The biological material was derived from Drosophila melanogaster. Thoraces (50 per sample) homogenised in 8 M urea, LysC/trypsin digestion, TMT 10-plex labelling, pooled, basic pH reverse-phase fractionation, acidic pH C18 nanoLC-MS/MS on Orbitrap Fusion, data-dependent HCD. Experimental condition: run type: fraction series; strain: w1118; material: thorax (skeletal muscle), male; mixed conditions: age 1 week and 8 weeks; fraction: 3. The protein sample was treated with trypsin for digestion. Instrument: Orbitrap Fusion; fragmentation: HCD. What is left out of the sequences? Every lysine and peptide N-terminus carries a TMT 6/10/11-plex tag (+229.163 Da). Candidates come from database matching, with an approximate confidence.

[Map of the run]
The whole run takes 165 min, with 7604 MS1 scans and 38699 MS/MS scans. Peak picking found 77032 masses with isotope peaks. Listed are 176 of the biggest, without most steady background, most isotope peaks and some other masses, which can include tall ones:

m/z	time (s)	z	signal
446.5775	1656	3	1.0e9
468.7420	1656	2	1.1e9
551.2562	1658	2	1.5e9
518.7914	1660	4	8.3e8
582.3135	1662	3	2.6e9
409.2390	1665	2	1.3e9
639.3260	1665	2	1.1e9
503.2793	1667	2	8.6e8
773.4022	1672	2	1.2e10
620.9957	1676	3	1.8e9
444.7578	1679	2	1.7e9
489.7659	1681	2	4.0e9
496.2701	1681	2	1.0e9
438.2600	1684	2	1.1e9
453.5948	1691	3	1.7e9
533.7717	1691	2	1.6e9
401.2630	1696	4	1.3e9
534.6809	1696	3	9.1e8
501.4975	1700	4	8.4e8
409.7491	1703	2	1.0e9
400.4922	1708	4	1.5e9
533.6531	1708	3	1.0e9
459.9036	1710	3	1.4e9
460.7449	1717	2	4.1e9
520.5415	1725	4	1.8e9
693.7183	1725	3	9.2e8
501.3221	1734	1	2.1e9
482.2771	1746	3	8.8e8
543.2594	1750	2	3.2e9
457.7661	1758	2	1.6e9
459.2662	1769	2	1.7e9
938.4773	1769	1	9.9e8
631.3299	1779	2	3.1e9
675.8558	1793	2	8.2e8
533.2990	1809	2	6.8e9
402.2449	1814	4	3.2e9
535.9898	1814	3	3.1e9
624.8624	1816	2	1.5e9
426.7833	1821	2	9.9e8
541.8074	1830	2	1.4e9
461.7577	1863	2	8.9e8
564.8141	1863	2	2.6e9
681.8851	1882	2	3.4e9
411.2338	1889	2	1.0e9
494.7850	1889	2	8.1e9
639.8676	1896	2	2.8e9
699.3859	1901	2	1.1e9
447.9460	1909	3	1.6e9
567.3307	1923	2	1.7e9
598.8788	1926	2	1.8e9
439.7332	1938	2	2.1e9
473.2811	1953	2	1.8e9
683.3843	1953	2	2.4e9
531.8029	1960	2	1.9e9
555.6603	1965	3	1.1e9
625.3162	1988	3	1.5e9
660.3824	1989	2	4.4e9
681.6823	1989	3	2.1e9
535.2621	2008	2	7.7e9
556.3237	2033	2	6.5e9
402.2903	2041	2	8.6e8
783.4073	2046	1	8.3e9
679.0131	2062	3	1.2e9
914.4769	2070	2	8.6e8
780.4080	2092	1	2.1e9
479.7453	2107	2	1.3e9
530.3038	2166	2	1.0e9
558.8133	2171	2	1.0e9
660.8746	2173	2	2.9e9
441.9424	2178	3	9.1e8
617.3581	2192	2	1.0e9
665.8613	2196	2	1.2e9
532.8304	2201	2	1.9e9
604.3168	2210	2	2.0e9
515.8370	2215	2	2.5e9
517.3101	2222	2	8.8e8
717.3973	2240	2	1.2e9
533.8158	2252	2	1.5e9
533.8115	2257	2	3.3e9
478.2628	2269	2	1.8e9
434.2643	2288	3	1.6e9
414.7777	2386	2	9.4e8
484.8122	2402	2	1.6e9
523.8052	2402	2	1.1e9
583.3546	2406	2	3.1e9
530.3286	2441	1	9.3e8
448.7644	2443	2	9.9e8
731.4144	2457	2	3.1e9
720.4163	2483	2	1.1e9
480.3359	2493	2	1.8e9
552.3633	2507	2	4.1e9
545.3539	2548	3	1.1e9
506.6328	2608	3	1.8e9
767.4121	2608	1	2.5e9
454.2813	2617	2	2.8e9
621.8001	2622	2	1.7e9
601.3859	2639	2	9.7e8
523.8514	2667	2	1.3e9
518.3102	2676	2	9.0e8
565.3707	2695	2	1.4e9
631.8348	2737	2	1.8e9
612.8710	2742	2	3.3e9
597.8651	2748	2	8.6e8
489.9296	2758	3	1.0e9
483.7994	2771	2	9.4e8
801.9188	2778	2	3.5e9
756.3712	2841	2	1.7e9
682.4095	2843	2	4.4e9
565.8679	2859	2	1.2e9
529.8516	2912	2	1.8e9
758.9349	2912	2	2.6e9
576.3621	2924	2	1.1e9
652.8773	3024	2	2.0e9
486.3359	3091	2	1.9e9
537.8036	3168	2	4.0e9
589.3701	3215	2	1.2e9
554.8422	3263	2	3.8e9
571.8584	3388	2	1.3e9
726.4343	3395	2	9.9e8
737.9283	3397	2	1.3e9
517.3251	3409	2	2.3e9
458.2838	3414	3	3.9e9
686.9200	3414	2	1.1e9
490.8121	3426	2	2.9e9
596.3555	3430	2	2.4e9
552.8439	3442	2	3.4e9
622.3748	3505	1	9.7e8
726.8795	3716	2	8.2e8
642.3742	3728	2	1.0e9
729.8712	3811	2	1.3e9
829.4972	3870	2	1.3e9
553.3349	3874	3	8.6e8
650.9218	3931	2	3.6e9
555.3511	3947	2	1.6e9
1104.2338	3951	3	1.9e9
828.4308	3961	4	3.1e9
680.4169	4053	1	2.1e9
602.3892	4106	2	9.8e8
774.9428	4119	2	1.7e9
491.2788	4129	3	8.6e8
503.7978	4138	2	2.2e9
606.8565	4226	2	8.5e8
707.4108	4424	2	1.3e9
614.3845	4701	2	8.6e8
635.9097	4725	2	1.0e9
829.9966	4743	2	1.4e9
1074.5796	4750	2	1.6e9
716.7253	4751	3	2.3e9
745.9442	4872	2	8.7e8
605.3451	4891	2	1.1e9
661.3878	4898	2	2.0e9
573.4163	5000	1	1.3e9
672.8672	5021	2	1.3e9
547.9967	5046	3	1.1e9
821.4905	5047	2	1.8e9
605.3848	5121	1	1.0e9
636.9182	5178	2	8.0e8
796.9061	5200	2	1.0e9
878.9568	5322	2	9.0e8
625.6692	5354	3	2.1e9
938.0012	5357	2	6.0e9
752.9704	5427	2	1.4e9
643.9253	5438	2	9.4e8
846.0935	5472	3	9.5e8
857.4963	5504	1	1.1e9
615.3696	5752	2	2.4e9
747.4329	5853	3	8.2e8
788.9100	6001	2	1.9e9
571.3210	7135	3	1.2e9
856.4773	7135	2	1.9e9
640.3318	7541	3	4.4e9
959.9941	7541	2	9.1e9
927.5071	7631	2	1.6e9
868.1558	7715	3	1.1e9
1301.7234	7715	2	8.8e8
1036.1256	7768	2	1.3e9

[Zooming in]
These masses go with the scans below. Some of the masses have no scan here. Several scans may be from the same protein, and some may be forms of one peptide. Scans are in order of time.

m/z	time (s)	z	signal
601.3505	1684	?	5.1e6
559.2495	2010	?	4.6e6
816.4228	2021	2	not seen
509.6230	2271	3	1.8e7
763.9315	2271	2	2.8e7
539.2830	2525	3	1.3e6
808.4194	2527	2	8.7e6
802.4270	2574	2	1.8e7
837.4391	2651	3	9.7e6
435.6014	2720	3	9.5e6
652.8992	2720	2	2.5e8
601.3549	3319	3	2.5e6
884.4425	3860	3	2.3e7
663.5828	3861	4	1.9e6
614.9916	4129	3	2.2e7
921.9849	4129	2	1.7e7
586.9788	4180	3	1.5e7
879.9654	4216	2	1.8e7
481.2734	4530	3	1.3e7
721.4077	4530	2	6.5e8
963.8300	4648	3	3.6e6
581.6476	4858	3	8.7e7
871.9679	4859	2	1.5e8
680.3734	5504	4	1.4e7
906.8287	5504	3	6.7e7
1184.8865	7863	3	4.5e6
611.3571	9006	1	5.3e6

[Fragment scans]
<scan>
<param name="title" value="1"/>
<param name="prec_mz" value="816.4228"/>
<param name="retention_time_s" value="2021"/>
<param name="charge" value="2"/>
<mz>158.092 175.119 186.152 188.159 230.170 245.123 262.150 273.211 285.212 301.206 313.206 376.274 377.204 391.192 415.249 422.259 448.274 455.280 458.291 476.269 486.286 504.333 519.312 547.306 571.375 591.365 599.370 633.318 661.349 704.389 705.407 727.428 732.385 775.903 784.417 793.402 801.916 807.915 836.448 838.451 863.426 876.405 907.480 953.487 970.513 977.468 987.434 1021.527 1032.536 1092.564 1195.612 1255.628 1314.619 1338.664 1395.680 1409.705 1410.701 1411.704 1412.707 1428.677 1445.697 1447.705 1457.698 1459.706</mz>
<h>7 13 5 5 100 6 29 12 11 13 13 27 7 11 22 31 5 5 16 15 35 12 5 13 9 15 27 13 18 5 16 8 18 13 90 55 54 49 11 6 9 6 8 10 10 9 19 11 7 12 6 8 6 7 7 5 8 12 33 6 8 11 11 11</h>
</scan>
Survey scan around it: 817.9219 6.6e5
Annotation: 230.170 (cleaved tag); 376.274 (y1); 377.204 (b1); 476.269 (b2-CH4SO); 504.333 (y2); 547.306 (b3-CH4SO); 591.365 (y3); 661.349 (b4-CH4SO); 705.407 (y4); 732.385 (b5-CH4SO); 784.417 (precursor-CH4SO²⁺); 836.448 (y5); 863.426 (b6-CH4SO); 907.480 (y6); 977.468 (b7-CH4SO); 1021.527 (y7); 1092.564 (y8); 1255.628 (y9)
Proposed sequence: M(ox)YANAMNSQK (90%)
Protein: Transcription factor BTF3 (uncNacbeta, Q9VPR2)

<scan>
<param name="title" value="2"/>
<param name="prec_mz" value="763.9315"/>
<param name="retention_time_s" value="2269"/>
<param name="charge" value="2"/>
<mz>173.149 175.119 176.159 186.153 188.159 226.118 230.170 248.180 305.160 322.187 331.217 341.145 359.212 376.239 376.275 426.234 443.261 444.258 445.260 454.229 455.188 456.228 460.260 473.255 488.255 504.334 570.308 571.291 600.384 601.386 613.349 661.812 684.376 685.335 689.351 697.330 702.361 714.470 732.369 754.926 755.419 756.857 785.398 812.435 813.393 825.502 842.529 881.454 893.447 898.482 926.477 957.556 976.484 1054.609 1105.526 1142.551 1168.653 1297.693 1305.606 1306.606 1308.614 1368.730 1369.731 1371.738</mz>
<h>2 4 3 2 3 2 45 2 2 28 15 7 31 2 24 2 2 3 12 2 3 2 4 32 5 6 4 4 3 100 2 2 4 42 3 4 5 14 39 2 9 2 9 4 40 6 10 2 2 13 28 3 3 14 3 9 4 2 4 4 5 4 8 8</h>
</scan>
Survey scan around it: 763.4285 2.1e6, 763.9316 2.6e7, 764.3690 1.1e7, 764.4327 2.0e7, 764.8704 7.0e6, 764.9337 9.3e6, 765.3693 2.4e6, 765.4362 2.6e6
Annotation: 226.118 (internal PQ); 230.170 (cleaved tag); 331.217 (a1); 341.145 (internal PDQ); 359.212 (b1); 376.275 (y1); 445.260 (a2); 454.229 (internal PDQL); 455.188 (internal NPDQ); 456.228 (b2-NH3); 473.255 (b2); 504.334 (y2); 570.308 (b3); 601.386 (y3); 685.335 (b4); 714.470 (y4); 754.926 (precursor-H2O²⁺); 755.419 (precursor-NH3²⁺); 785.398 (a5); 813.393 (b5); 825.502 (y5-NH3); 842.529 (y5); 898.482 (a6); 926.477 (b6); 957.556 (y6); 1054.609 (y7); 1168.653 (y8)
Proposed sequence: ENPDQLPQK (99%)
Protein: LD21067p (PAPLA1, Q9VLS7)

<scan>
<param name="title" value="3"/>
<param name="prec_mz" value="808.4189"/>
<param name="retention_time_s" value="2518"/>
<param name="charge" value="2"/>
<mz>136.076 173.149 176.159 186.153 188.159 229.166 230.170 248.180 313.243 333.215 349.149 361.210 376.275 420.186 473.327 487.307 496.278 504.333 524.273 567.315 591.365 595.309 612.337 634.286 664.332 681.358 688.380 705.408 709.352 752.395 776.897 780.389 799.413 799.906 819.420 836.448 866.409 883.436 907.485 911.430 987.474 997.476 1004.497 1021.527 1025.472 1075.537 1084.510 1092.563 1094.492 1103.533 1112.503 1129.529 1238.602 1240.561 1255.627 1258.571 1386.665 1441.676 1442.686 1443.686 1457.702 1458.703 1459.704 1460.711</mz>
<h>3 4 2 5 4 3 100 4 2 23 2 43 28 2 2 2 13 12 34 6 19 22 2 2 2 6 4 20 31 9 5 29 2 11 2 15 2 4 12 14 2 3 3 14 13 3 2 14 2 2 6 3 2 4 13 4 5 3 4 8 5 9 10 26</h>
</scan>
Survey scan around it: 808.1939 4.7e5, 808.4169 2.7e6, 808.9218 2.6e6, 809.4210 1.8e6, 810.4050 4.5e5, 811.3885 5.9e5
Compared with scan 1, this peptide measures about 16.01 Da lighter. Recurring here: scan 1's y2, y3, y4, y5, y6, y7, y8 and y9.
Annotation: 136.076 (Y immonium); 230.170 (cleaved tag); 333.215 (a1); 349.149 (internal YAN); 361.210 (b1); 376.275 (y1); 420.186 (internal YANA); 487.307 (y2-NH3); 496.278 (a2); 504.333 (y2); 524.273 (b2); 567.315 (a3); 591.365 (y3); 595.309 (b3); 681.358 (a4); 688.380 (y4-NH3); 705.408 (y4); 709.352 (b4); 752.395 (a5); 780.389 (b5); 799.413 (precursor-H2O²⁺); 799.906 (precursor-NH3²⁺); 819.420 (y5-NH3); 836.448 (y5); 883.436 (a6); 907.485 (y6); 911.430 (b6); 997.476 (a7); 1004.497 (y7-NH3); 1021.527 (y7); 1025.472 (b7); 1075.537 (y8-NH3); 1084.510 (a8); 1092.563 (y8); 1094.492 (b8-H2O); 1112.503 (b8); 1238.602 (y9-NH3); 1240.561 (b9); 1255.627 (y9)
Proposed sequence: MYANAMNSQK (99%)
Protein: Transcription factor BTF3 (uncNacbeta, Q9VPR2)

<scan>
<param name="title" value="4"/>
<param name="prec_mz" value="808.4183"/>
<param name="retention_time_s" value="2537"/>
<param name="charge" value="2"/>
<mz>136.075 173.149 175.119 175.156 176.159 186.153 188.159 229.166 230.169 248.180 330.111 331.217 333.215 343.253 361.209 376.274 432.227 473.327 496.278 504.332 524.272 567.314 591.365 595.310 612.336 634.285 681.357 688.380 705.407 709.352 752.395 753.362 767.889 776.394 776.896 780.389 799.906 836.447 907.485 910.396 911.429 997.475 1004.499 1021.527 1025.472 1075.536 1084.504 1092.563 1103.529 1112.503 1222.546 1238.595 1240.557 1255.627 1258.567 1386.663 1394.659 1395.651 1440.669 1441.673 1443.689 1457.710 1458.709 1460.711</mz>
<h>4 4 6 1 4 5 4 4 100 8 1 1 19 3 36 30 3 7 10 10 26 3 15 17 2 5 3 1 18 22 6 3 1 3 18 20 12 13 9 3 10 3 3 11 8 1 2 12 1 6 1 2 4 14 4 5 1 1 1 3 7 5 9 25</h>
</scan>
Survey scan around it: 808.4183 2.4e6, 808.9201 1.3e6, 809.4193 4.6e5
Same precursor as scan 3 and at about the same time. The peaks in common include scan 3's y2, y3, y4, y5, y6, y7, y8 and y9.
Annotation: 136.075 (Y immonium); 230.169 (cleaved tag); 333.215 (a1); 361.209 (b1); 376.274 (y1); 496.278 (a2); 504.332 (y2); 524.272 (b2); 567.314 (a3); 591.365 (y3); 595.310 (b3); 681.357 (a4); 688.380 (y4-NH3); 705.407 (y4); 709.352 (b4); 752.395 (a5); 780.389 (b5); 799.906 (precursor-NH3²⁺); 836.447 (y5); 907.485 (y6); 911.429 (b6); 997.475 (a7); 1004.499 (y7-NH3); 1021.527 (y7); 1025.472 (b7); 1075.536 (y8-NH3); 1084.504 (a8); 1092.563 (y8); 1112.503 (b8); 1222.546 (b9-H2O); 1238.595 (y9-NH3); 1240.557 (b9); 1255.627 (y9)
Proposed sequence: MYANAMNSQK (99%)
Protein: Transcription factor BTF3 (uncNacbeta, Q9VPR2)

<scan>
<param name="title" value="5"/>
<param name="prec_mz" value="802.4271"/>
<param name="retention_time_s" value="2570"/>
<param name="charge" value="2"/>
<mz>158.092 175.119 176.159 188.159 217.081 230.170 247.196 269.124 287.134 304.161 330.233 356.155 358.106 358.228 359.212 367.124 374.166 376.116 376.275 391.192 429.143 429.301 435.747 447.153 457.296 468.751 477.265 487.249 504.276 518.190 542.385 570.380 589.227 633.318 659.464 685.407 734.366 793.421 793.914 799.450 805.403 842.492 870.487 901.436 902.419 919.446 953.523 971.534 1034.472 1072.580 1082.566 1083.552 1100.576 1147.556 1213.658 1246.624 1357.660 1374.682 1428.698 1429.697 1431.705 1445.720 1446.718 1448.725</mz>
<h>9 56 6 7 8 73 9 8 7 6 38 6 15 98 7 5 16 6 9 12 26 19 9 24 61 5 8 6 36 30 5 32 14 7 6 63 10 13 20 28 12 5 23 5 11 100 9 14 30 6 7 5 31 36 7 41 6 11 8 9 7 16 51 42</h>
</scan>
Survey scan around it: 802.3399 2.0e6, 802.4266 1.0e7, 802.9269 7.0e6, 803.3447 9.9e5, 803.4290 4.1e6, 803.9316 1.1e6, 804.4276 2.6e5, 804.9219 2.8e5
Annotation: 158.092 (y1-NH3); 175.119 (y1); 217.081 (internal SE); 230.170 (cleaved tag); 287.134 (y2-NH3); 304.161 (y2); 330.233 (a1); 358.228 (b1); 374.166 (y3-NH3); 391.192 (y3); 429.301 (a2); 457.296 (b2); 487.249 (y4-NH3); 504.276 (y4); 542.385 (a3); 570.380 (b3); 633.318 (y5); 685.407 (b4); 734.366 (y6); 793.421 (precursor-H2O²⁺); 793.914 (precursor-NH3²⁺); 799.450 (b5); 805.403 (y7); 842.492 (a6); 870.487 (b6); 901.436 (y8-H2O); 902.419 (y8-NH3); 919.446 (y8); 953.523 (b7-H2O); 971.534 (b7); 1034.472 (y9); 1072.580 (a8); 1082.566 (b8-H2O); 1083.552 (b8-NH3); 1100.576 (b8); 1147.556 (y10); 1213.658 (b9); 1246.624 (y11)
Proposed sequence: QVIDNATEISER (99%)
Protein: Vinculin (Vinc, O46037)

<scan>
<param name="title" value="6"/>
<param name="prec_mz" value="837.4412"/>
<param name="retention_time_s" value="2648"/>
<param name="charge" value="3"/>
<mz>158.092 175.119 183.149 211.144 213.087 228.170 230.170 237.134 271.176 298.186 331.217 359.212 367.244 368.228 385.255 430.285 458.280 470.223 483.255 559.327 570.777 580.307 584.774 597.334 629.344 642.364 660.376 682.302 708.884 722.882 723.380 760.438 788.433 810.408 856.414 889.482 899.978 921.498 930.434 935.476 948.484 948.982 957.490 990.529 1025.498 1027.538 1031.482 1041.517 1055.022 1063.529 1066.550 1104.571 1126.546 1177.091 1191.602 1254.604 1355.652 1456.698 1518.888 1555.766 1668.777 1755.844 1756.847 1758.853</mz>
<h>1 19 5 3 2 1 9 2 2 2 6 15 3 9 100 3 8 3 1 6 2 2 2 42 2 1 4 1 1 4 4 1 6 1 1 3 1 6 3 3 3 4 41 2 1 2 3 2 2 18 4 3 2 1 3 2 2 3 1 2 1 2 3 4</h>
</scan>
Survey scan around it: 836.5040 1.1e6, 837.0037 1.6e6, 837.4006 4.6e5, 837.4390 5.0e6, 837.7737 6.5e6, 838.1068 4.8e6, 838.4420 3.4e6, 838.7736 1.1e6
Annotation: 158.092 (y1-NH3); 175.119 (y1); 183.149 (internal PI-CO); 211.144 (internal PI); 213.087 (internal DP); 230.170 (cleaved tag); 271.176 (y2-NH3); 331.217 (a1); 359.212 (b1); 367.244 (y3-H2O); 368.228 (y3-NH3); 385.255 (y3); 430.285 (a2); 458.280 (b2); 470.223 (internal PIGSD); 483.255 (y4-NH3); 559.327 (b3); 580.307 (y5-NH3); 597.334 (y5); 642.364 (b4-H2O); 660.376 (b4); 722.882 (b11²⁺); 723.380 (b11²⁺ M+1); 760.438 (a5); 788.433 (b5); 856.414 (y8); 889.482 (b6); 899.978 (b15²⁺); 948.484 (b16-H2O²⁺); 948.982 (b16-NH3²⁺); 957.490 (b16²⁺); 990.529 (b7); 1055.022 (b18-NH3²⁺); 1063.529 (b18²⁺); 1066.550 (y10); 1104.571 (b8); 1191.602 (b9)
Proposed sequence: EVTTQTTNSPRPIGSDPDPLR (99%)
Protein: Proteasome inhibitor PI31 subunit (PI31, Q9V637)

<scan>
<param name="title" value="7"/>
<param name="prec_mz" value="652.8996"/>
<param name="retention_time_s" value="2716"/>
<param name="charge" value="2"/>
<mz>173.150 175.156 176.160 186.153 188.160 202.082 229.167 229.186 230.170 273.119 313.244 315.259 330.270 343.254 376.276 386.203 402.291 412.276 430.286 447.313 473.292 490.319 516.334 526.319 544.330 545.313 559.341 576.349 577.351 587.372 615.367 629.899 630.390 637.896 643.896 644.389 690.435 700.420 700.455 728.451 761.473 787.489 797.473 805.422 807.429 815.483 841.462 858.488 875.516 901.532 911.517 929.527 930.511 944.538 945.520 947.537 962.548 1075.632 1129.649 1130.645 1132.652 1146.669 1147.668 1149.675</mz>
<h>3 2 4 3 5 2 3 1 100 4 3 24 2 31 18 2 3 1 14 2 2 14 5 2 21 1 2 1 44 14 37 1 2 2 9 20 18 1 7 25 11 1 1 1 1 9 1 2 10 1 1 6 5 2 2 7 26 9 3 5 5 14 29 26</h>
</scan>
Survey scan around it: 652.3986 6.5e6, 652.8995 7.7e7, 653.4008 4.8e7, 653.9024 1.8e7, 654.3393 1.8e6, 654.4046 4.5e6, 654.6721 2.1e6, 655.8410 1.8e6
Annotation: 202.082 (internal SN); 230.170 (cleaved tag); 273.119 (internal SNA); 315.259 (a1); 343.254 (b1); 376.276 (y1); 386.203 (internal SNAI); 402.291 (a2); 412.276 (b2-H2O); 430.286 (b2); 473.292 (y2-NH3); 490.319 (y2); 516.334 (a3); 526.319 (b3-H2O); 544.330 (b3); 559.341 (y3-H2O); 577.351 (y3); 587.372 (a4); 615.367 (b4); 643.896 (precursor-H2O²⁺); 644.389 (precursor-NH3²⁺); 690.435 (y4); 700.455 (a5); 728.451 (b5); 761.473 (y5); 787.489 (a6); 797.473 (b6-H2O); 815.483 (b6); 858.488 (y6-NH3); 875.516 (y6); 901.532 (a7); 911.517 (b7-H2O); 929.527 (b7); 944.538 (y7-H2O); 945.520 (y7-NH3); 962.548 (y7)
Proposed sequence: LSNAISNK (99%)
Protein: Vinculin (Vinc, O46037)

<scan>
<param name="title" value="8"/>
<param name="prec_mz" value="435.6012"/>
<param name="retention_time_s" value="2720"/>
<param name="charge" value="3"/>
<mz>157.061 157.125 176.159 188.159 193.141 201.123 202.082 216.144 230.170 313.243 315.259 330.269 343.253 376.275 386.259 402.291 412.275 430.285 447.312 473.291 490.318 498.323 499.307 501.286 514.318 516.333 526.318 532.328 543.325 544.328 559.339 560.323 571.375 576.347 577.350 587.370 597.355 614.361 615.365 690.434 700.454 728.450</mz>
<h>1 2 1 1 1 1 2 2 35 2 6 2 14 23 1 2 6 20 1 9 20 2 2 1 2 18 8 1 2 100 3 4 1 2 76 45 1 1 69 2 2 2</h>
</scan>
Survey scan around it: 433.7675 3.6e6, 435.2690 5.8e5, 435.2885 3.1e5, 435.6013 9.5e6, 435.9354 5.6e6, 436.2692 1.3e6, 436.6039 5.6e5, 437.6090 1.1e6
The same neutral mass as scan 7, at another charge and at about the same time. Recurring here: that scan's b2, b3, b4, b5, y1, y2, y3 and y4.
Annotation: 201.123 (internal IS); 202.082 (internal SN); 230.170 (cleaved tag); 315.259 (a1); 343.253 (b1); 376.275 (y1); 402.291 (a2); 412.275 (b2-H2O); 430.285 (b2); 473.291 (y2-NH3); 490.318 (y2); 516.333 (a3); 526.318 (b3-H2O); 544.328 (b3); 559.339 (y3-H2O); 560.323 (y3-NH3); 577.350 (y3); 587.370 (a4); 597.355 (b4-H2O); 615.365 (b4); 690.434 (y4); 700.454 (a5); 728.450 (b5)
Proposed sequence: LSNAISNK (99%)
Protein: Vinculin (Vinc, O46037)

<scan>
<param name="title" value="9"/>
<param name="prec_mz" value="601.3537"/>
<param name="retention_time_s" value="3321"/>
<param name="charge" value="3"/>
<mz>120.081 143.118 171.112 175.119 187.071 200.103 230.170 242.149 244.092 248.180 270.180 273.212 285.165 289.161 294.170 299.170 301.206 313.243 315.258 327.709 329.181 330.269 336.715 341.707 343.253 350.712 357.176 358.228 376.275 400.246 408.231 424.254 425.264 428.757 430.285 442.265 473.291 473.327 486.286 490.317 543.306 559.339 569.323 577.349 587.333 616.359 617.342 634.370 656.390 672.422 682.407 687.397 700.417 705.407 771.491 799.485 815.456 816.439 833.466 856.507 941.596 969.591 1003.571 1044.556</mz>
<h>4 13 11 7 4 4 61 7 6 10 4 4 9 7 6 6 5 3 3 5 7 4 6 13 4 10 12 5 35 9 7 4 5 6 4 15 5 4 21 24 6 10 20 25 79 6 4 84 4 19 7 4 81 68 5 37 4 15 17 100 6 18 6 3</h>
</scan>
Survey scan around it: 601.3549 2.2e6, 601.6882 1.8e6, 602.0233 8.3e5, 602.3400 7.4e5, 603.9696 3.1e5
Annotation: 143.118 (internal GL-CO); 171.112 (internal GL); 200.103 (internal QA); 230.170 (cleaved tag); 242.149 (internal LQ); 270.180 (internal IVG); 273.212 (a1); 299.170 (internal GLQ); 301.206 (b1); 358.228 (b2); 376.275 (y1); 408.231 (y6-H2O²⁺); 442.265 (internal QTIV); 473.291 (y2-NH3); 486.286 (b3); 490.317 (y2); 543.306 (y9-NH3²⁺); 559.339 (y3-H2O); 569.323 (b4-H2O); 577.349 (y3); 587.333 (b4); 616.359 (y4-H2O); 617.342 (y4-NH3); 634.370 (y4); 672.422 (a5); 682.407 (b5-H2O); 687.397 (y5-H2O); 700.417 (b5); 705.407 (y5); 771.491 (a6); 799.485 (b6); 815.456 (y6-H2O); 816.439 (y6-NH3); 833.466 (y6); 856.507 (b7); 941.596 (a8); 969.591 (b8); 1003.571 (y8)
Proposed sequence: AGQTIVGLQAGSNK (99%)
Protein: Muscle-specific protein 20 (Mp20, P14318)

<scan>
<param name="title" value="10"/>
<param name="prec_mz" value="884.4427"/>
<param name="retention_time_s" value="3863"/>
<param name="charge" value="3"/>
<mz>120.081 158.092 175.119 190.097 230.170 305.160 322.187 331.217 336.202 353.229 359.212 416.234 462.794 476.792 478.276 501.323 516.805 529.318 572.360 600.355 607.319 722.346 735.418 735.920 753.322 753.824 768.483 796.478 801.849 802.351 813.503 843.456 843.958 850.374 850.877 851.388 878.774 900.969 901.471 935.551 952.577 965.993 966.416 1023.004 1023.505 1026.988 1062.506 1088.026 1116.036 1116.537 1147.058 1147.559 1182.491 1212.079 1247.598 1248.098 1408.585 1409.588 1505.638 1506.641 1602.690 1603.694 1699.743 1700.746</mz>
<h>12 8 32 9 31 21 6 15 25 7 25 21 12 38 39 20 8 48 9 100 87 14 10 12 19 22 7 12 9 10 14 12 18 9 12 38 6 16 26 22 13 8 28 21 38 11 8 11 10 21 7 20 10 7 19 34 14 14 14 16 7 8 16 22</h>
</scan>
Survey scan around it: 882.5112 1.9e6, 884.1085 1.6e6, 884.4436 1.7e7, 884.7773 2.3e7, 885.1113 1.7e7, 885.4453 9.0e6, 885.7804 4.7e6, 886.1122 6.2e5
Annotation: 120.081 (F immonium); 158.092 (y1-NH3); 175.119 (y1); 230.170 (cleaved tag); 305.160 (y2-NH3); 322.187 (y2); 331.217 (a1); 353.229 (internal PVR); 359.212 (b1); 416.234 (b2); 476.792 (b7²⁺); 478.276 (y4); 501.323 (a3); 516.805 (b8-NH3²⁺); 529.318 (b3); 572.360 (a4); 600.355 (b4); 607.319 (y5); 722.346 (y6); 735.418 (b12²⁺); 735.920 (b12²⁺ M+1); 753.322 (y13²⁺); 753.824 (y13²⁺ M+1); 768.483 (a6); 796.478 (b6); 801.849 (y14²⁺); 802.351 (y14²⁺ M+1); 843.456 (b14²⁺); 843.958 (b14²⁺ M+1); 850.374 (y15²⁺); 850.877 (y15²⁺ M+1); 851.388 (y7); 878.774 (precursor-NH3³⁺); 900.969 (b15²⁺); 901.471 (b15²⁺ M+1); 935.551 (b7-NH3); 952.577 (b7); 966.416 (y8); 1023.004 (b17²⁺); 1023.505 (b17²⁺ M+1); 1116.036 (b19²⁺); 1116.537 (b19²⁺ M+1); 1147.058 (y21²⁺); 1182.491 (y10); 1408.585 (y12); 1409.588 (y12 M+1); 1505.638 (y13); 1506.641 (y13 M+1); 1602.690 (y14); 1603.694 (y14 M+1); 1699.743 (y15); 1700.746 (y15 M+1)
Proposed sequence: EGLAPVRPPPPETDDEDEGVFR (99%)
Protein: Vinculin (Vinc, O46037)

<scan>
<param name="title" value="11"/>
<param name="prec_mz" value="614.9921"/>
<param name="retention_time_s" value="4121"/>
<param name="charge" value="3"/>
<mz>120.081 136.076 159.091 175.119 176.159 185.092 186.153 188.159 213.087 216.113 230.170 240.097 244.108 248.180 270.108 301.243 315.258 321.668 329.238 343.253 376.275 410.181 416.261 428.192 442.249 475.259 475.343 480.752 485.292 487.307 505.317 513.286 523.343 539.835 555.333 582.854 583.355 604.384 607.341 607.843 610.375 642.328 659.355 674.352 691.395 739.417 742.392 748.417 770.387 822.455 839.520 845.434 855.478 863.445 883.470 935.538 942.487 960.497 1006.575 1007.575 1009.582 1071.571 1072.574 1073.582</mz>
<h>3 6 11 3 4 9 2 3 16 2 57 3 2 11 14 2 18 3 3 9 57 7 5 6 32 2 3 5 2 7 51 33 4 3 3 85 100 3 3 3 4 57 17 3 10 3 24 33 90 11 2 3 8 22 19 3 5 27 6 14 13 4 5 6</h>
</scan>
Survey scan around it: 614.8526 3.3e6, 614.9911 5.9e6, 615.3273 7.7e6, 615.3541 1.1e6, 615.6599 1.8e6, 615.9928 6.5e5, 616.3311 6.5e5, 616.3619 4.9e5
Annotation: 159.091 (W immonium); 185.092 (internal PD-CO); 213.087 (internal PD); 216.113 (internal GW-CO); 230.170 (cleaved tag); 244.108 (internal GW); 270.108 (internal PDG); 376.275 (y1); 442.249 (b2); 480.752 (y6²⁺); 485.292 (a3); 487.307 (y2-H2O); 505.317 (y2); 513.286 (b3); 642.328 (b4); 691.395 (y3); 742.392 (a5); 748.417 (y4); 770.387 (b5); 845.434 (y5-H2O); 855.478 (a6); 863.445 (y5); 883.470 (b6); 942.487 (y6-H2O); 960.497 (y6); 1073.582 (y7)
Proposed sequence: PDAEQLPDGWEK (99%)
Protein: Putative peptidyl-prolyl cis-trans isomerase dodo (dod, P54353)

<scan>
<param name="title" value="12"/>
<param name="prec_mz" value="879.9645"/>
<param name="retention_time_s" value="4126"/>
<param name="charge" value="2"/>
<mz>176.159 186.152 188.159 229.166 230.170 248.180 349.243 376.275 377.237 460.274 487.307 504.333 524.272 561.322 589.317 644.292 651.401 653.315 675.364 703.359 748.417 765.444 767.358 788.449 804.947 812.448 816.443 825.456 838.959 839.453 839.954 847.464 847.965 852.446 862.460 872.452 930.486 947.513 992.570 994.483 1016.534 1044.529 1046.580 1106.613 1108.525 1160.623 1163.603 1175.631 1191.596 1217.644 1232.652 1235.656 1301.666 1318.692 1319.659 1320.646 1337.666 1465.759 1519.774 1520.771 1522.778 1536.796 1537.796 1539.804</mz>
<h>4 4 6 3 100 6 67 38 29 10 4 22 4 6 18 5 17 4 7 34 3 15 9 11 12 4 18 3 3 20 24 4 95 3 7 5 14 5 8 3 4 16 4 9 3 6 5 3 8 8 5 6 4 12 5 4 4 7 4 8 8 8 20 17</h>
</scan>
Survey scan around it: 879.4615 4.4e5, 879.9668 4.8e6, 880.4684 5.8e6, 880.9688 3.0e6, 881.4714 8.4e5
Annotation: 230.170 (cleaved tag); 349.243 (a1); 376.275 (y1); 377.237 (b1); 460.274 (b2-CH4SO); 487.307 (y2-NH3); 504.333 (y2); 524.272 (b2); 589.317 (b3-CH4SO); 651.401 (y3); 653.315 (b3); 703.359 (b4-CH4SO); 748.417 (y4-NH3); 765.444 (y4); 767.358 (b4); 816.443 (b5-CH4SO); 847.965 (precursor-CH4SO²⁺); 862.460 (y5-NH3); 930.486 (b6-CH4SO); 992.570 (y6); 994.483 (b6); 1044.529 (b7-CH4SO); 1106.613 (y7); 1108.525 (b7); 1191.596 (b8-CH4SO); 1217.644 (y8-H2O); 1235.656 (y8); 1318.692 (y9-CH4SO); 1319.659 (b9-CH4SO)
Proposed sequence: FM(ox)ENINNFQK (99%)
Protein: Muscle-specific protein 20 (Mp20, P14318)

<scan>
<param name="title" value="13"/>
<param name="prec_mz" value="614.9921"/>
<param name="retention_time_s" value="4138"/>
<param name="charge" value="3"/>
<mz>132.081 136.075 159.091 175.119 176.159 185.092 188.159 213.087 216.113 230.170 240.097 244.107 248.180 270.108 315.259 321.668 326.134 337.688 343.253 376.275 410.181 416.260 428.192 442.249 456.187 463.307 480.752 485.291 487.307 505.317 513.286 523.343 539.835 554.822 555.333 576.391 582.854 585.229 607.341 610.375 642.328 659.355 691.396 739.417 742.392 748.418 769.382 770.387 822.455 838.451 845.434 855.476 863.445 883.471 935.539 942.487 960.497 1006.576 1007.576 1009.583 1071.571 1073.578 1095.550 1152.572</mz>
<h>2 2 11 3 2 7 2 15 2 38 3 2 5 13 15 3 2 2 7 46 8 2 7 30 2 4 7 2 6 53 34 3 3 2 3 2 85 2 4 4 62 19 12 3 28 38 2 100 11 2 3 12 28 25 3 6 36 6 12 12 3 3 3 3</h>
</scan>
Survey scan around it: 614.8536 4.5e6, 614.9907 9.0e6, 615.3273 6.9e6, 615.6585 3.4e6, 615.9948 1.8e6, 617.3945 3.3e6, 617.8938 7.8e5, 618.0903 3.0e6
The same precursor as scan 11 and at about the same time. The peaks in common include scan 11's y1, y2, y3, y4, y5, y6, y6²⁺ and y7.
Annotation: 159.091 (W immonium); 185.092 (internal PD-CO); 213.087 (internal PD); 216.113 (internal GW-CO); 230.170 (cleaved tag); 244.107 (internal GW); 270.108 (internal PDG); 337.688 (y3-NH3²⁺); 376.275 (y1); 442.249 (b2); 456.187 (internal PDGW); 480.752 (y6²⁺); 485.291 (a3); 487.307 (y2-H2O); 505.317 (y2); 513.286 (b3); 585.229 (internal PDGWE); 642.328 (b4); 691.396 (y3); 742.392 (a5); 748.418 (y4); 770.387 (b5); 845.434 (y5-H2O); 855.476 (a6); 863.445 (y5); 883.471 (b6); 942.487 (y6-H2O); 960.497 (y6); 1073.578 (y7); 1095.550 (b8); 1152.572 (b9)
Proposed sequence: PDAEQLPDGWEK (99%)
Protein: Putative peptidyl-prolyl cis-trans isomerase dodo (dod, P54353)

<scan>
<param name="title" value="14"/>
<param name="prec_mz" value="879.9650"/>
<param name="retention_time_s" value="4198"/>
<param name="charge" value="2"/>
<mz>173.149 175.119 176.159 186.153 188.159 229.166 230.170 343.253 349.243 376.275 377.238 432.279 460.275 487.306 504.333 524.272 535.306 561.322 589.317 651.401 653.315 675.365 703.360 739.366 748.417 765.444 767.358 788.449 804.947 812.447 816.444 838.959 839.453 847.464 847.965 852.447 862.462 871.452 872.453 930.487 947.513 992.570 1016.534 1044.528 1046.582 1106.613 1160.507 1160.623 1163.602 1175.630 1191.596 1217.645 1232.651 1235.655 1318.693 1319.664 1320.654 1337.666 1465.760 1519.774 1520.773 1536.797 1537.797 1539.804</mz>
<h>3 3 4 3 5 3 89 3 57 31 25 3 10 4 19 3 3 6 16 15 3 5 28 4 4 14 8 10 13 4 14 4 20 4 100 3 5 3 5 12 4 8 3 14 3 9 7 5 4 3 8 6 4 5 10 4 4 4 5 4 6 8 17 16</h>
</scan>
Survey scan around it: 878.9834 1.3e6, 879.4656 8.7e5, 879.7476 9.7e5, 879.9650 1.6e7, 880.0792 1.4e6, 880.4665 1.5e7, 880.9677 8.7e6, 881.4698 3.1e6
The same precursor as scan 12. Recurring here: that scan's b4, y1, y2, y3, y4, y6, y7 and y8.
Annotation: 230.170 (cleaved tag); 349.243 (a1); 376.275 (y1); 377.238 (b1); 460.275 (b2-CH4SO); 487.306 (y2-NH3); 504.333 (y2); 524.272 (b2); 589.317 (b3-CH4SO); 651.401 (y3); 653.315 (b3); 703.360 (b4-CH4SO); 739.366 (a4); 748.417 (y4-NH3); 765.444 (y4); 767.358 (b4); 816.444 (b5-CH4SO); 847.965 (precursor-CH4SO²⁺); 862.462 (y5-NH3); 871.452 (precursor-NH3²⁺); 930.487 (b6-CH4SO); 992.570 (y6); 1044.528 (b7-CH4SO); 1106.613 (y7); 1191.596 (b8-CH4SO); 1217.645 (y8-H2O); 1235.655 (y8); 1318.693 (y9-CH4SO)
Proposed sequence: FM(ox)ENINNFQK (99%)
Protein: Muscle-specific protein 20 (Mp20, P14318)

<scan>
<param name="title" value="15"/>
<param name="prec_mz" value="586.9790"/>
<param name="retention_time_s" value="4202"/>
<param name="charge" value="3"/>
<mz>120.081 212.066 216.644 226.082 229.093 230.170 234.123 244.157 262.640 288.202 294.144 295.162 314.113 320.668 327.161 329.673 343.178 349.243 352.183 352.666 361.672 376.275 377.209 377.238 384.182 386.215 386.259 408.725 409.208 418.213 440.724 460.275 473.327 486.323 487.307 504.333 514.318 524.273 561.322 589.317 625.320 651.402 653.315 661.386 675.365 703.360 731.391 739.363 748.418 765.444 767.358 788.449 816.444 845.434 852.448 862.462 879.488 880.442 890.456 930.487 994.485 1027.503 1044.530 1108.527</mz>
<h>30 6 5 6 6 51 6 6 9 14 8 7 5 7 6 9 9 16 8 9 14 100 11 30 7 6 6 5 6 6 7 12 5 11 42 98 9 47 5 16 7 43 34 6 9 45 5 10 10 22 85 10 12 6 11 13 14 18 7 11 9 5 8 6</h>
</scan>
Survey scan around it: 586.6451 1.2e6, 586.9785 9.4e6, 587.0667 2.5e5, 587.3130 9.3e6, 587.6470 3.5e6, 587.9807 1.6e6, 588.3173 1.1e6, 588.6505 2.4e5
Same neutral mass as scan 14, at another charge and at about the same time. Shared peaks include that scan's b1, b2, b3, b4, y1, y2, y3 and y4.
Annotation: 120.081 (F immonium); 229.093 (internal NN); 230.170 (cleaved tag); 244.157 (y2-NH3²⁺); 349.243 (a1); 376.275 (y1); 377.238 (b1); 460.275 (b2-CH4SO); 486.323 (y2-H2O); 487.307 (y2-NH3); 504.333 (y2); 524.273 (b2); 589.317 (b3-CH4SO); 625.320 (a3); 651.402 (y3); 653.315 (b3); 703.360 (b4-CH4SO); 739.363 (a4); 748.418 (y4-NH3); 765.444 (y4); 767.358 (b4); 816.444 (b5-CH4SO); 852.448 (a5); 862.462 (y5-NH3); 879.488 (y5); 880.442 (b5); 930.487 (b6-CH4SO); 994.485 (b6); 1044.530 (b7-CH4SO); 1108.527 (b7)
Proposed sequence: FM(ox)ENINNFQK (99%)
Protein: Muscle-specific protein 20 (Mp20, P14318)

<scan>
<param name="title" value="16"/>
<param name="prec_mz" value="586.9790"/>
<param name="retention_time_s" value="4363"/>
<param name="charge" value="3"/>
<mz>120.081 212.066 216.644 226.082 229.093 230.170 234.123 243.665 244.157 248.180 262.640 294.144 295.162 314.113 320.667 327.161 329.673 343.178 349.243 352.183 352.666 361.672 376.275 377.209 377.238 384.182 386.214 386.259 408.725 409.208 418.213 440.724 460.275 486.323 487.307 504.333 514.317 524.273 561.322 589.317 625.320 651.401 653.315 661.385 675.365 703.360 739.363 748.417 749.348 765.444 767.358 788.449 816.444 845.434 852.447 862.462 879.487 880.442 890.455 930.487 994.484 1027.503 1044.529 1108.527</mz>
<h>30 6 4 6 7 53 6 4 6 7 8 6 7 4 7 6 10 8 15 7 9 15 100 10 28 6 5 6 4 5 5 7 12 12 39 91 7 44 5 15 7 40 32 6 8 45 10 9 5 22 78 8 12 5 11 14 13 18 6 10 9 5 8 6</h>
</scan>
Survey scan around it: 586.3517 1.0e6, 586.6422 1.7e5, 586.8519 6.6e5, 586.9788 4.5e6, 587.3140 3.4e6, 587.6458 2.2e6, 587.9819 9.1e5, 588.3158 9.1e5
The same precursor as scan 15, but 3 min later. Shared peaks include that scan's b5, b6, b7, y1, y2, y3, y4 and y5.
Annotation: 120.081 (F immonium); 229.093 (internal NN); 230.170 (cleaved tag); 244.157 (y2-NH3²⁺); 349.243 (a1); 376.275 (y1); 377.238 (b1); 460.275 (b2-CH4SO); 486.323 (y2-H2O); 487.307 (y2-NH3); 504.333 (y2); 524.273 (b2); 589.317 (b3-CH4SO); 625.320 (a3); 651.401 (y3); 653.315 (b3); 703.360 (b4-CH4SO); 739.363 (a4); 748.417 (y4-NH3); 749.348 (b4-H2O); 765.444 (y4); 767.358 (b4); 816.444 (b5-CH4SO); 852.447 (a5); 862.462 (y5-NH3); 879.487 (y5); 880.442 (b5); 930.487 (b6-CH4SO); 994.484 (b6); 1044.529 (b7-CH4SO); 1108.527 (b7)
Proposed sequence: FM(ox)ENINNFQK (99%)
Protein: Muscle-specific protein 20 (Mp20, P14318)

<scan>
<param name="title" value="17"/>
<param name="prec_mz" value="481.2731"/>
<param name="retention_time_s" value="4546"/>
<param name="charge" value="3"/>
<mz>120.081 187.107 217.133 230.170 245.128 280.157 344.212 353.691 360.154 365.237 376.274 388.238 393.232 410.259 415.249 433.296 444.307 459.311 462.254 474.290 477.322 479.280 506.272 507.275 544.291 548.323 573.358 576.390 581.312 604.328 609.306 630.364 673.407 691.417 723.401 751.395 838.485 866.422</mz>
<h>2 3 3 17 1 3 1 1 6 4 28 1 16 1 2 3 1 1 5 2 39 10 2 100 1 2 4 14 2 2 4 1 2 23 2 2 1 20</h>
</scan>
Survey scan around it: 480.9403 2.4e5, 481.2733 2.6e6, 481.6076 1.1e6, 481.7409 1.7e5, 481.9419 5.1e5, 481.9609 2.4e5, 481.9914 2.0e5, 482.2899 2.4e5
Annotation: 120.081 (F immonium); 217.133 (internal PF-CO); 230.170 (cleaved tag); 245.128 (internal PF); 360.154 (internal PFD); 365.237 (a1); 376.274 (y1); 393.232 (b1); 459.311 (y2-H2O); 477.322 (y2); 479.280 (a2); 507.275 (b2); 576.390 (y3); 604.328 (b3); 673.407 (y4-H2O); 691.417 (y4); 723.401 (a4); 751.395 (b4); 838.485 (y5); 866.422 (b5)
Proposed sequence: YNPFDVTK (99%)
Protein: Catalase (Cat, P17336)

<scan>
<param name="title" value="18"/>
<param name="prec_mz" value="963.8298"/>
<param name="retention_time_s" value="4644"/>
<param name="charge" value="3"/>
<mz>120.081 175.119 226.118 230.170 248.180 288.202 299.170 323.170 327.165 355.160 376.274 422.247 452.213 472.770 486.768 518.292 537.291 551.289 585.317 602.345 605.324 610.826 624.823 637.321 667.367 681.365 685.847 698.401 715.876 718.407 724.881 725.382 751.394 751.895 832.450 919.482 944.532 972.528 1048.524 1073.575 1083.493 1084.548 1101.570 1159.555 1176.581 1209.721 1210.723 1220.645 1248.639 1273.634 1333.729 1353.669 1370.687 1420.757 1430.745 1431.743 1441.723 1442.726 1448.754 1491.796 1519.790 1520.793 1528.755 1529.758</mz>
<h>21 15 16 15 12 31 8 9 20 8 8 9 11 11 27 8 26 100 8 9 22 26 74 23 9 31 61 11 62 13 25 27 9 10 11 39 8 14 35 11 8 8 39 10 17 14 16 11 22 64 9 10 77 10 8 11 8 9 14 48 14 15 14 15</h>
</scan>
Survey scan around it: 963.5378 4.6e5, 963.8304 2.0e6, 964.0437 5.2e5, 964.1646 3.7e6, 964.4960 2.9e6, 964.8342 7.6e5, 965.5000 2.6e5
Annotation: 120.081 (F immonium); 175.119 (y1); 226.118 (internal PQ); 230.170 (cleaved tag); 288.202 (y2); 323.170 (internal PPQ); 355.160 (internal PQE); 422.247 (b5²⁺); 452.213 (internal PPQE); 486.768 (b6²⁺); 518.292 (y4); 551.289 (b7²⁺); 585.317 (b3-NH3); 602.345 (b3); 605.324 (y5); 624.823 (b8²⁺); 637.321 (y11²⁺); 681.365 (b9²⁺); 685.847 (y12²⁺); 698.401 (b4-NH3); 715.876 (b10-H2O²⁺); 718.407 (y6); 724.881 (b10²⁺); 725.382 (b10²⁺ M+1); 751.394 (b11-H2O²⁺); 751.895 (b11-H2O²⁺ M+1); 832.450 (y7); 919.482 (y8); 944.532 (a6); 972.528 (b6); 1048.524 (y9); 1073.575 (a7); 1084.548 (b7-NH3); 1101.570 (b7); 1159.555 (y10-NH3); 1176.581 (y10); 1220.645 (a8); 1248.639 (b8); 1273.634 (y11); 1353.669 (y12-NH3); 1370.687 (y12); 1420.757 (a10); 1430.745 (b10-H2O); 1431.743 (b10-H2O M+1); 1441.723 (y13); 1442.726 (y13 M+1); 1448.754 (b10); 1491.796 (a11); 1519.790 (b11); 1520.793 (b11 M+1); 1528.755 (y14); 1529.758 (y14 M+1)
Proposed sequence: RSEIQEEFLSAPPQESNLSTELR (99%)
Protein: LD21067p (PAPLA1, Q9VLS7)

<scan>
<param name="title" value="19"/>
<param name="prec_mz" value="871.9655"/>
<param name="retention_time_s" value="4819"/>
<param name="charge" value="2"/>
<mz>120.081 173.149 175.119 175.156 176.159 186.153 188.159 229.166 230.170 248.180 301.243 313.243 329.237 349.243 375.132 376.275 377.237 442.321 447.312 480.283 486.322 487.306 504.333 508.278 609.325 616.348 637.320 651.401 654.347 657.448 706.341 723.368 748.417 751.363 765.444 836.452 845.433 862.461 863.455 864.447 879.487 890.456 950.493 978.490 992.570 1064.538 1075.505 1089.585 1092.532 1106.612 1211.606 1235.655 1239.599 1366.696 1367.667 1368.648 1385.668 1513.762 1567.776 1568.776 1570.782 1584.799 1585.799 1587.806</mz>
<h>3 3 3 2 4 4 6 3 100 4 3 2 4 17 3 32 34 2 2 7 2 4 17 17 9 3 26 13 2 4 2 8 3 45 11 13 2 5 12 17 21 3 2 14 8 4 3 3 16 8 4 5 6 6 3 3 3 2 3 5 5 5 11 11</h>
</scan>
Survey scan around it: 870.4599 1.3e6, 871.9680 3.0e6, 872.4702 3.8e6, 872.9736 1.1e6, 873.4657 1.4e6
Relative to scan 12, this peptide measures about 16.00 Da lighter. The peaks in common include that scan's b1, y1, y2, y3, y4, y6, y7 and y8. Shifted by that mass: that scan's b2 to 508.278, b3 to 637.320, b4 to 751.363, b6 to 978.490, b7 to 1092.532.
Annotation: 120.081 (F immonium); 230.170 (cleaved tag); 349.243 (a1); 375.132 (internal MEN); 376.275 (y1); 377.237 (b1); 480.283 (a2); 486.322 (y2-H2O); 487.306 (y2-NH3); 504.333 (y2); 508.278 (b2); 609.325 (a3); 637.320 (b3); 651.401 (y3); 723.368 (a4); 748.417 (y4-NH3); 751.363 (b4); 765.444 (y4); 836.452 (a5); 862.461 (y5-NH3); 863.455 (precursor-NH3²⁺); 864.447 (b5); 879.487 (y5); 950.493 (a6); 978.490 (b6); 992.570 (y6); 1064.538 (a7); 1075.505 (b7-NH3); 1089.585 (y7-NH3); 1092.532 (b7); 1106.612 (y7); 1211.606 (a8); 1235.655 (y8); 1239.599 (b8); 1366.696 (y9); 1367.667 (b9)
Proposed sequence: FMENINNFQK (99%)
Protein: Muscle-specific protein 20 (Mp20, P14318)

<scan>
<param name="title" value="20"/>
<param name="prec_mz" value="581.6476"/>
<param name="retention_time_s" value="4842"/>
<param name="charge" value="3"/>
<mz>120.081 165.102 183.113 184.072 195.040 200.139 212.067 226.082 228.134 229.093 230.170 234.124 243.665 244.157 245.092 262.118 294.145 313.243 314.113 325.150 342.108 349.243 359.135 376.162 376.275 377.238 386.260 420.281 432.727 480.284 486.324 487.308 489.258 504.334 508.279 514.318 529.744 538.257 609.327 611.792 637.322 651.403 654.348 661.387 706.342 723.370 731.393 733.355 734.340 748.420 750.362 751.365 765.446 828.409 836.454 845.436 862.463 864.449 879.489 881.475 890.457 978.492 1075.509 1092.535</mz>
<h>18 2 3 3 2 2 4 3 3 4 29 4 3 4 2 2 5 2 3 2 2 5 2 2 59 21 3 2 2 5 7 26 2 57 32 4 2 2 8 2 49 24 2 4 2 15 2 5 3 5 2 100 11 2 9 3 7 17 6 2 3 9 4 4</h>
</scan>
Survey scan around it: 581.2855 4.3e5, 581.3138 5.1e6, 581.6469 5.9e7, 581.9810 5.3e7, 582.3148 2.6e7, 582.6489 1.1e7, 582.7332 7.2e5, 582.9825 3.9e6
The same neutral mass as scan 19, in a different charge state and at about the same time. Recurring here: that scan's b5, b6, b7, y1, y2, y3, y4 and y5.
Annotation: 120.081 (F immonium); 200.139 (internal NI-CO); 228.134 (internal NI); 229.093 (internal NN); 230.170 (cleaved tag); 234.124 (internal NF-CO); 244.157 (y2-NH3²⁺); 262.118 (internal NF); 349.243 (a1); 376.162 (internal NNF); 376.275 (y1); 377.238 (b1); 480.284 (a2); 486.324 (y2-H2O); 487.308 (y2-NH3); 504.334 (y2); 508.279 (b2); 609.327 (a3); 637.322 (b3); 651.403 (y3); 723.370 (a4); 733.355 (b4-H2O); 734.340 (b4-NH3); 748.420 (y4-NH3); 751.365 (b4); 765.446 (y4); 836.454 (a5); 862.463 (y5-NH3); 864.449 (b5); 879.489 (y5); 978.492 (b6); 1075.509 (b7-NH3); 1092.535 (b7)
Proposed sequence: FMENINNFQK (99%)
Protein: Muscle-specific protein 20 (Mp20, P14318)

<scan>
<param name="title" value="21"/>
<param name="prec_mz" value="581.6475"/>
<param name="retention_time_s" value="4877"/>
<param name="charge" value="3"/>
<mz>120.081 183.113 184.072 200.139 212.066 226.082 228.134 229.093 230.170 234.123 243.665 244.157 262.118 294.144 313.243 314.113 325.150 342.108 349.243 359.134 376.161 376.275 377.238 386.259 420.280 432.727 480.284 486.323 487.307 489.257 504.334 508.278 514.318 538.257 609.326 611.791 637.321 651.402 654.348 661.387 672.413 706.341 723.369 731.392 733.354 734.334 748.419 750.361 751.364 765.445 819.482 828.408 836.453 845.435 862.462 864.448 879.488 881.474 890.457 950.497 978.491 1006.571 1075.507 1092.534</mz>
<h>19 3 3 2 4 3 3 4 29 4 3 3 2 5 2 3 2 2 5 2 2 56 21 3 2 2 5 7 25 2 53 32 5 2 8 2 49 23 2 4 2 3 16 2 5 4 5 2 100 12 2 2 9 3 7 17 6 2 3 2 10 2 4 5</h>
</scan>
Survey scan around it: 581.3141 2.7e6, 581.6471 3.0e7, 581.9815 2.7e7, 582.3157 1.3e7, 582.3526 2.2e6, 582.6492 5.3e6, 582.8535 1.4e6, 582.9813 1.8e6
The same precursor as scan 20. The peaks in common include that scan's b5, b6, b7, y1, y2, y3, y4 and y5.
Annotation: 120.081 (F immonium); 200.139 (internal NI-CO); 228.134 (internal NI); 229.093 (internal NN); 230.170 (cleaved tag); 234.123 (internal NF-CO); 244.157 (y2-NH3²⁺); 262.118 (internal NF); 349.243 (a1); 376.161 (internal NNF); 376.275 (y1); 377.238 (b1); 480.284 (a2); 486.323 (y2-H2O); 487.307 (y2-NH3); 504.334 (y2); 508.278 (b2); 609.326 (a3); 637.321 (b3); 651.402 (y3); 723.369 (a4); 733.354 (b4-H2O); 734.334 (b4-NH3); 748.419 (y4-NH3); 751.364 (b4); 765.445 (y4); 836.453 (a5); 862.462 (y5-NH3); 864.448 (b5); 879.488 (y5); 950.497 (a6); 978.491 (b6); 1075.507 (b7-NH3); 1092.534 (b7)
Proposed sequence: FMENINNFQK (99%)
Protein: Muscle-specific protein 20 (Mp20, P14318)

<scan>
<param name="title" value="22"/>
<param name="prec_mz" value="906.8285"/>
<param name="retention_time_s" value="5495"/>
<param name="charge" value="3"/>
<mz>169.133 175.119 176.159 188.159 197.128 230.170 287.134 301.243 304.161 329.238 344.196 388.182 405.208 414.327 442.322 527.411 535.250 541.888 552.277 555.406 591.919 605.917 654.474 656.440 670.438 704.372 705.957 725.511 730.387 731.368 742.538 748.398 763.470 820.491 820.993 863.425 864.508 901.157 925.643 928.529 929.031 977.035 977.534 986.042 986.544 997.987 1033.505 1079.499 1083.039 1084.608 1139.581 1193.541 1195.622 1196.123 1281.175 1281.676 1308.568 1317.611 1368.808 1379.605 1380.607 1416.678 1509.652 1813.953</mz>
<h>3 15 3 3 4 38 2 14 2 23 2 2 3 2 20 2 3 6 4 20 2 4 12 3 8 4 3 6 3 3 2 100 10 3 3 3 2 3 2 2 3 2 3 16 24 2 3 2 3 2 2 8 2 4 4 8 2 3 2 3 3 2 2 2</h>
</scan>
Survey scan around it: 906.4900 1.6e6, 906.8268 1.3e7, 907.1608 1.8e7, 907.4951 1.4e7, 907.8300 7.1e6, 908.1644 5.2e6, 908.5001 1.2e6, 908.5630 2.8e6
Annotation: 169.133 (internal PV-CO); 175.119 (y1); 197.128 (internal PV); 230.170 (cleaved tag); 287.134 (y2-NH3); 301.243 (a1); 304.161 (y2); 329.238 (b1); 344.196 (internal PVF); 388.182 (y3-NH3); 405.208 (y3); 414.327 (a2); 442.322 (b2); 527.411 (a3); 535.250 (y4-NH3); 541.888 (b6²⁺); 552.277 (y4); 555.406 (b3); 605.917 (b7²⁺); 654.474 (b4); 670.438 (b8²⁺); 705.957 (b9²⁺); 725.511 (b5); 730.387 (y6-H2O); 731.368 (y6-NH3); 748.398 (y6); 763.470 (b10²⁺); 820.491 (b11²⁺); 820.993 (b11²⁺ M+1); 863.425 (y7); 901.157 (precursor-NH3³⁺); 928.529 (b13²⁺); 929.031 (b13²⁺ M+1); 977.035 (b14-H2O²⁺); 977.534 (b14-NH3²⁺); 986.042 (b14²⁺); 986.544 (b14²⁺ M+1); 1079.499 (y9); 1193.541 (y10); 1195.622 (y19²⁺); 1196.123 (y19²⁺ M+1); 1308.568 (y11); 1379.605 (y12); 1380.607 (y12 M+1)
Proposed sequence: VLLVAKQEADNSEDPVFTER (99%)
Protein: Vinculin (Vinc, O46037)

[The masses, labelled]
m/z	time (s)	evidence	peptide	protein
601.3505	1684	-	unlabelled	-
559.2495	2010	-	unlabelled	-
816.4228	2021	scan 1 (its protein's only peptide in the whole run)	M(ox)YANAMNSQK	uncNacbeta (rests on one peptide)
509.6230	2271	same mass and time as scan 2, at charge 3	ENPDQLPQK	PAPLA1
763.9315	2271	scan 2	ENPDQLPQK	PAPLA1
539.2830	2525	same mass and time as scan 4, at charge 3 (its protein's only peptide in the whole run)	MYANAMNSQK	uncNacbeta (rests on one peptide)
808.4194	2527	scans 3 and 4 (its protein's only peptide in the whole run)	MYANAMNSQK	uncNacbeta (rests on one peptide)
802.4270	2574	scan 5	QVIDNATEISER	Vinc
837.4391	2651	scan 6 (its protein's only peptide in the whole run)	EVTTQTTNSPRPIGSDPDPLR	PI31 (rests on one peptide)
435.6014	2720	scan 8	LSNAISNK	Vinc
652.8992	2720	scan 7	LSNAISNK	Vinc
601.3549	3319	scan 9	AGQTIVGLQAGSNK	Mp20
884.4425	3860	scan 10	EGLAPVRPPPPETDDEDEGVFR	Vinc
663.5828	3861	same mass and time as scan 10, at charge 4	EGLAPVRPPPPETDDEDEGVFR	Vinc
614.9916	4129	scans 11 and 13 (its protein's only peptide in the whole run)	PDAEQLPDGWEK	dod (rests on one peptide)
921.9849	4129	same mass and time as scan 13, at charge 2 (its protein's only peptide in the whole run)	PDAEQLPDGWEK	dod (rests on one peptide)
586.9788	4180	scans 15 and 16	FM(ox)ENINNFQK	Mp20
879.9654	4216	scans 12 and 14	FM(ox)ENINNFQK	Mp20
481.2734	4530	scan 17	YNPFDVTK	Cat
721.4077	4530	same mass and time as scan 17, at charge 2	YNPFDVTK	Cat
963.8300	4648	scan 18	RSEIQEEFLSAPPQESNLSTELR	PAPLA1
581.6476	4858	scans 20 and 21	FMENINNFQK	Mp20
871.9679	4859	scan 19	FMENINNFQK	Mp20
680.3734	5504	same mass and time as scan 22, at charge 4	VLLVAKQEADNSEDPVFTER	Vinc
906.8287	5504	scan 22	VLLVAKQEADNSEDPVFTER	Vinc
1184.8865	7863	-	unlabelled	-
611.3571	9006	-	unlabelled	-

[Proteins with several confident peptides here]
- Scans 2 and 18: 2 peptides of LD21067p (PAPLA1, Q9VLS7). These scans cover residues 859-881 and 1709-1717 of its 2016 residues.
- Scans 5, 7, 8, 10 and 22: 4 peptides of Vinculin (Vinc, O46037). These scans cover residues 268-275, 300-311, 649-668 and 762-783 of its 961 residues.
- Scans 9, 12, 14, 15, 16, 19, 20 and 21: 2 peptides of Muscle-specific protein 20 (Mp20, P14318). These scans cover residues 75-84 and 152-165 of its 184 residues.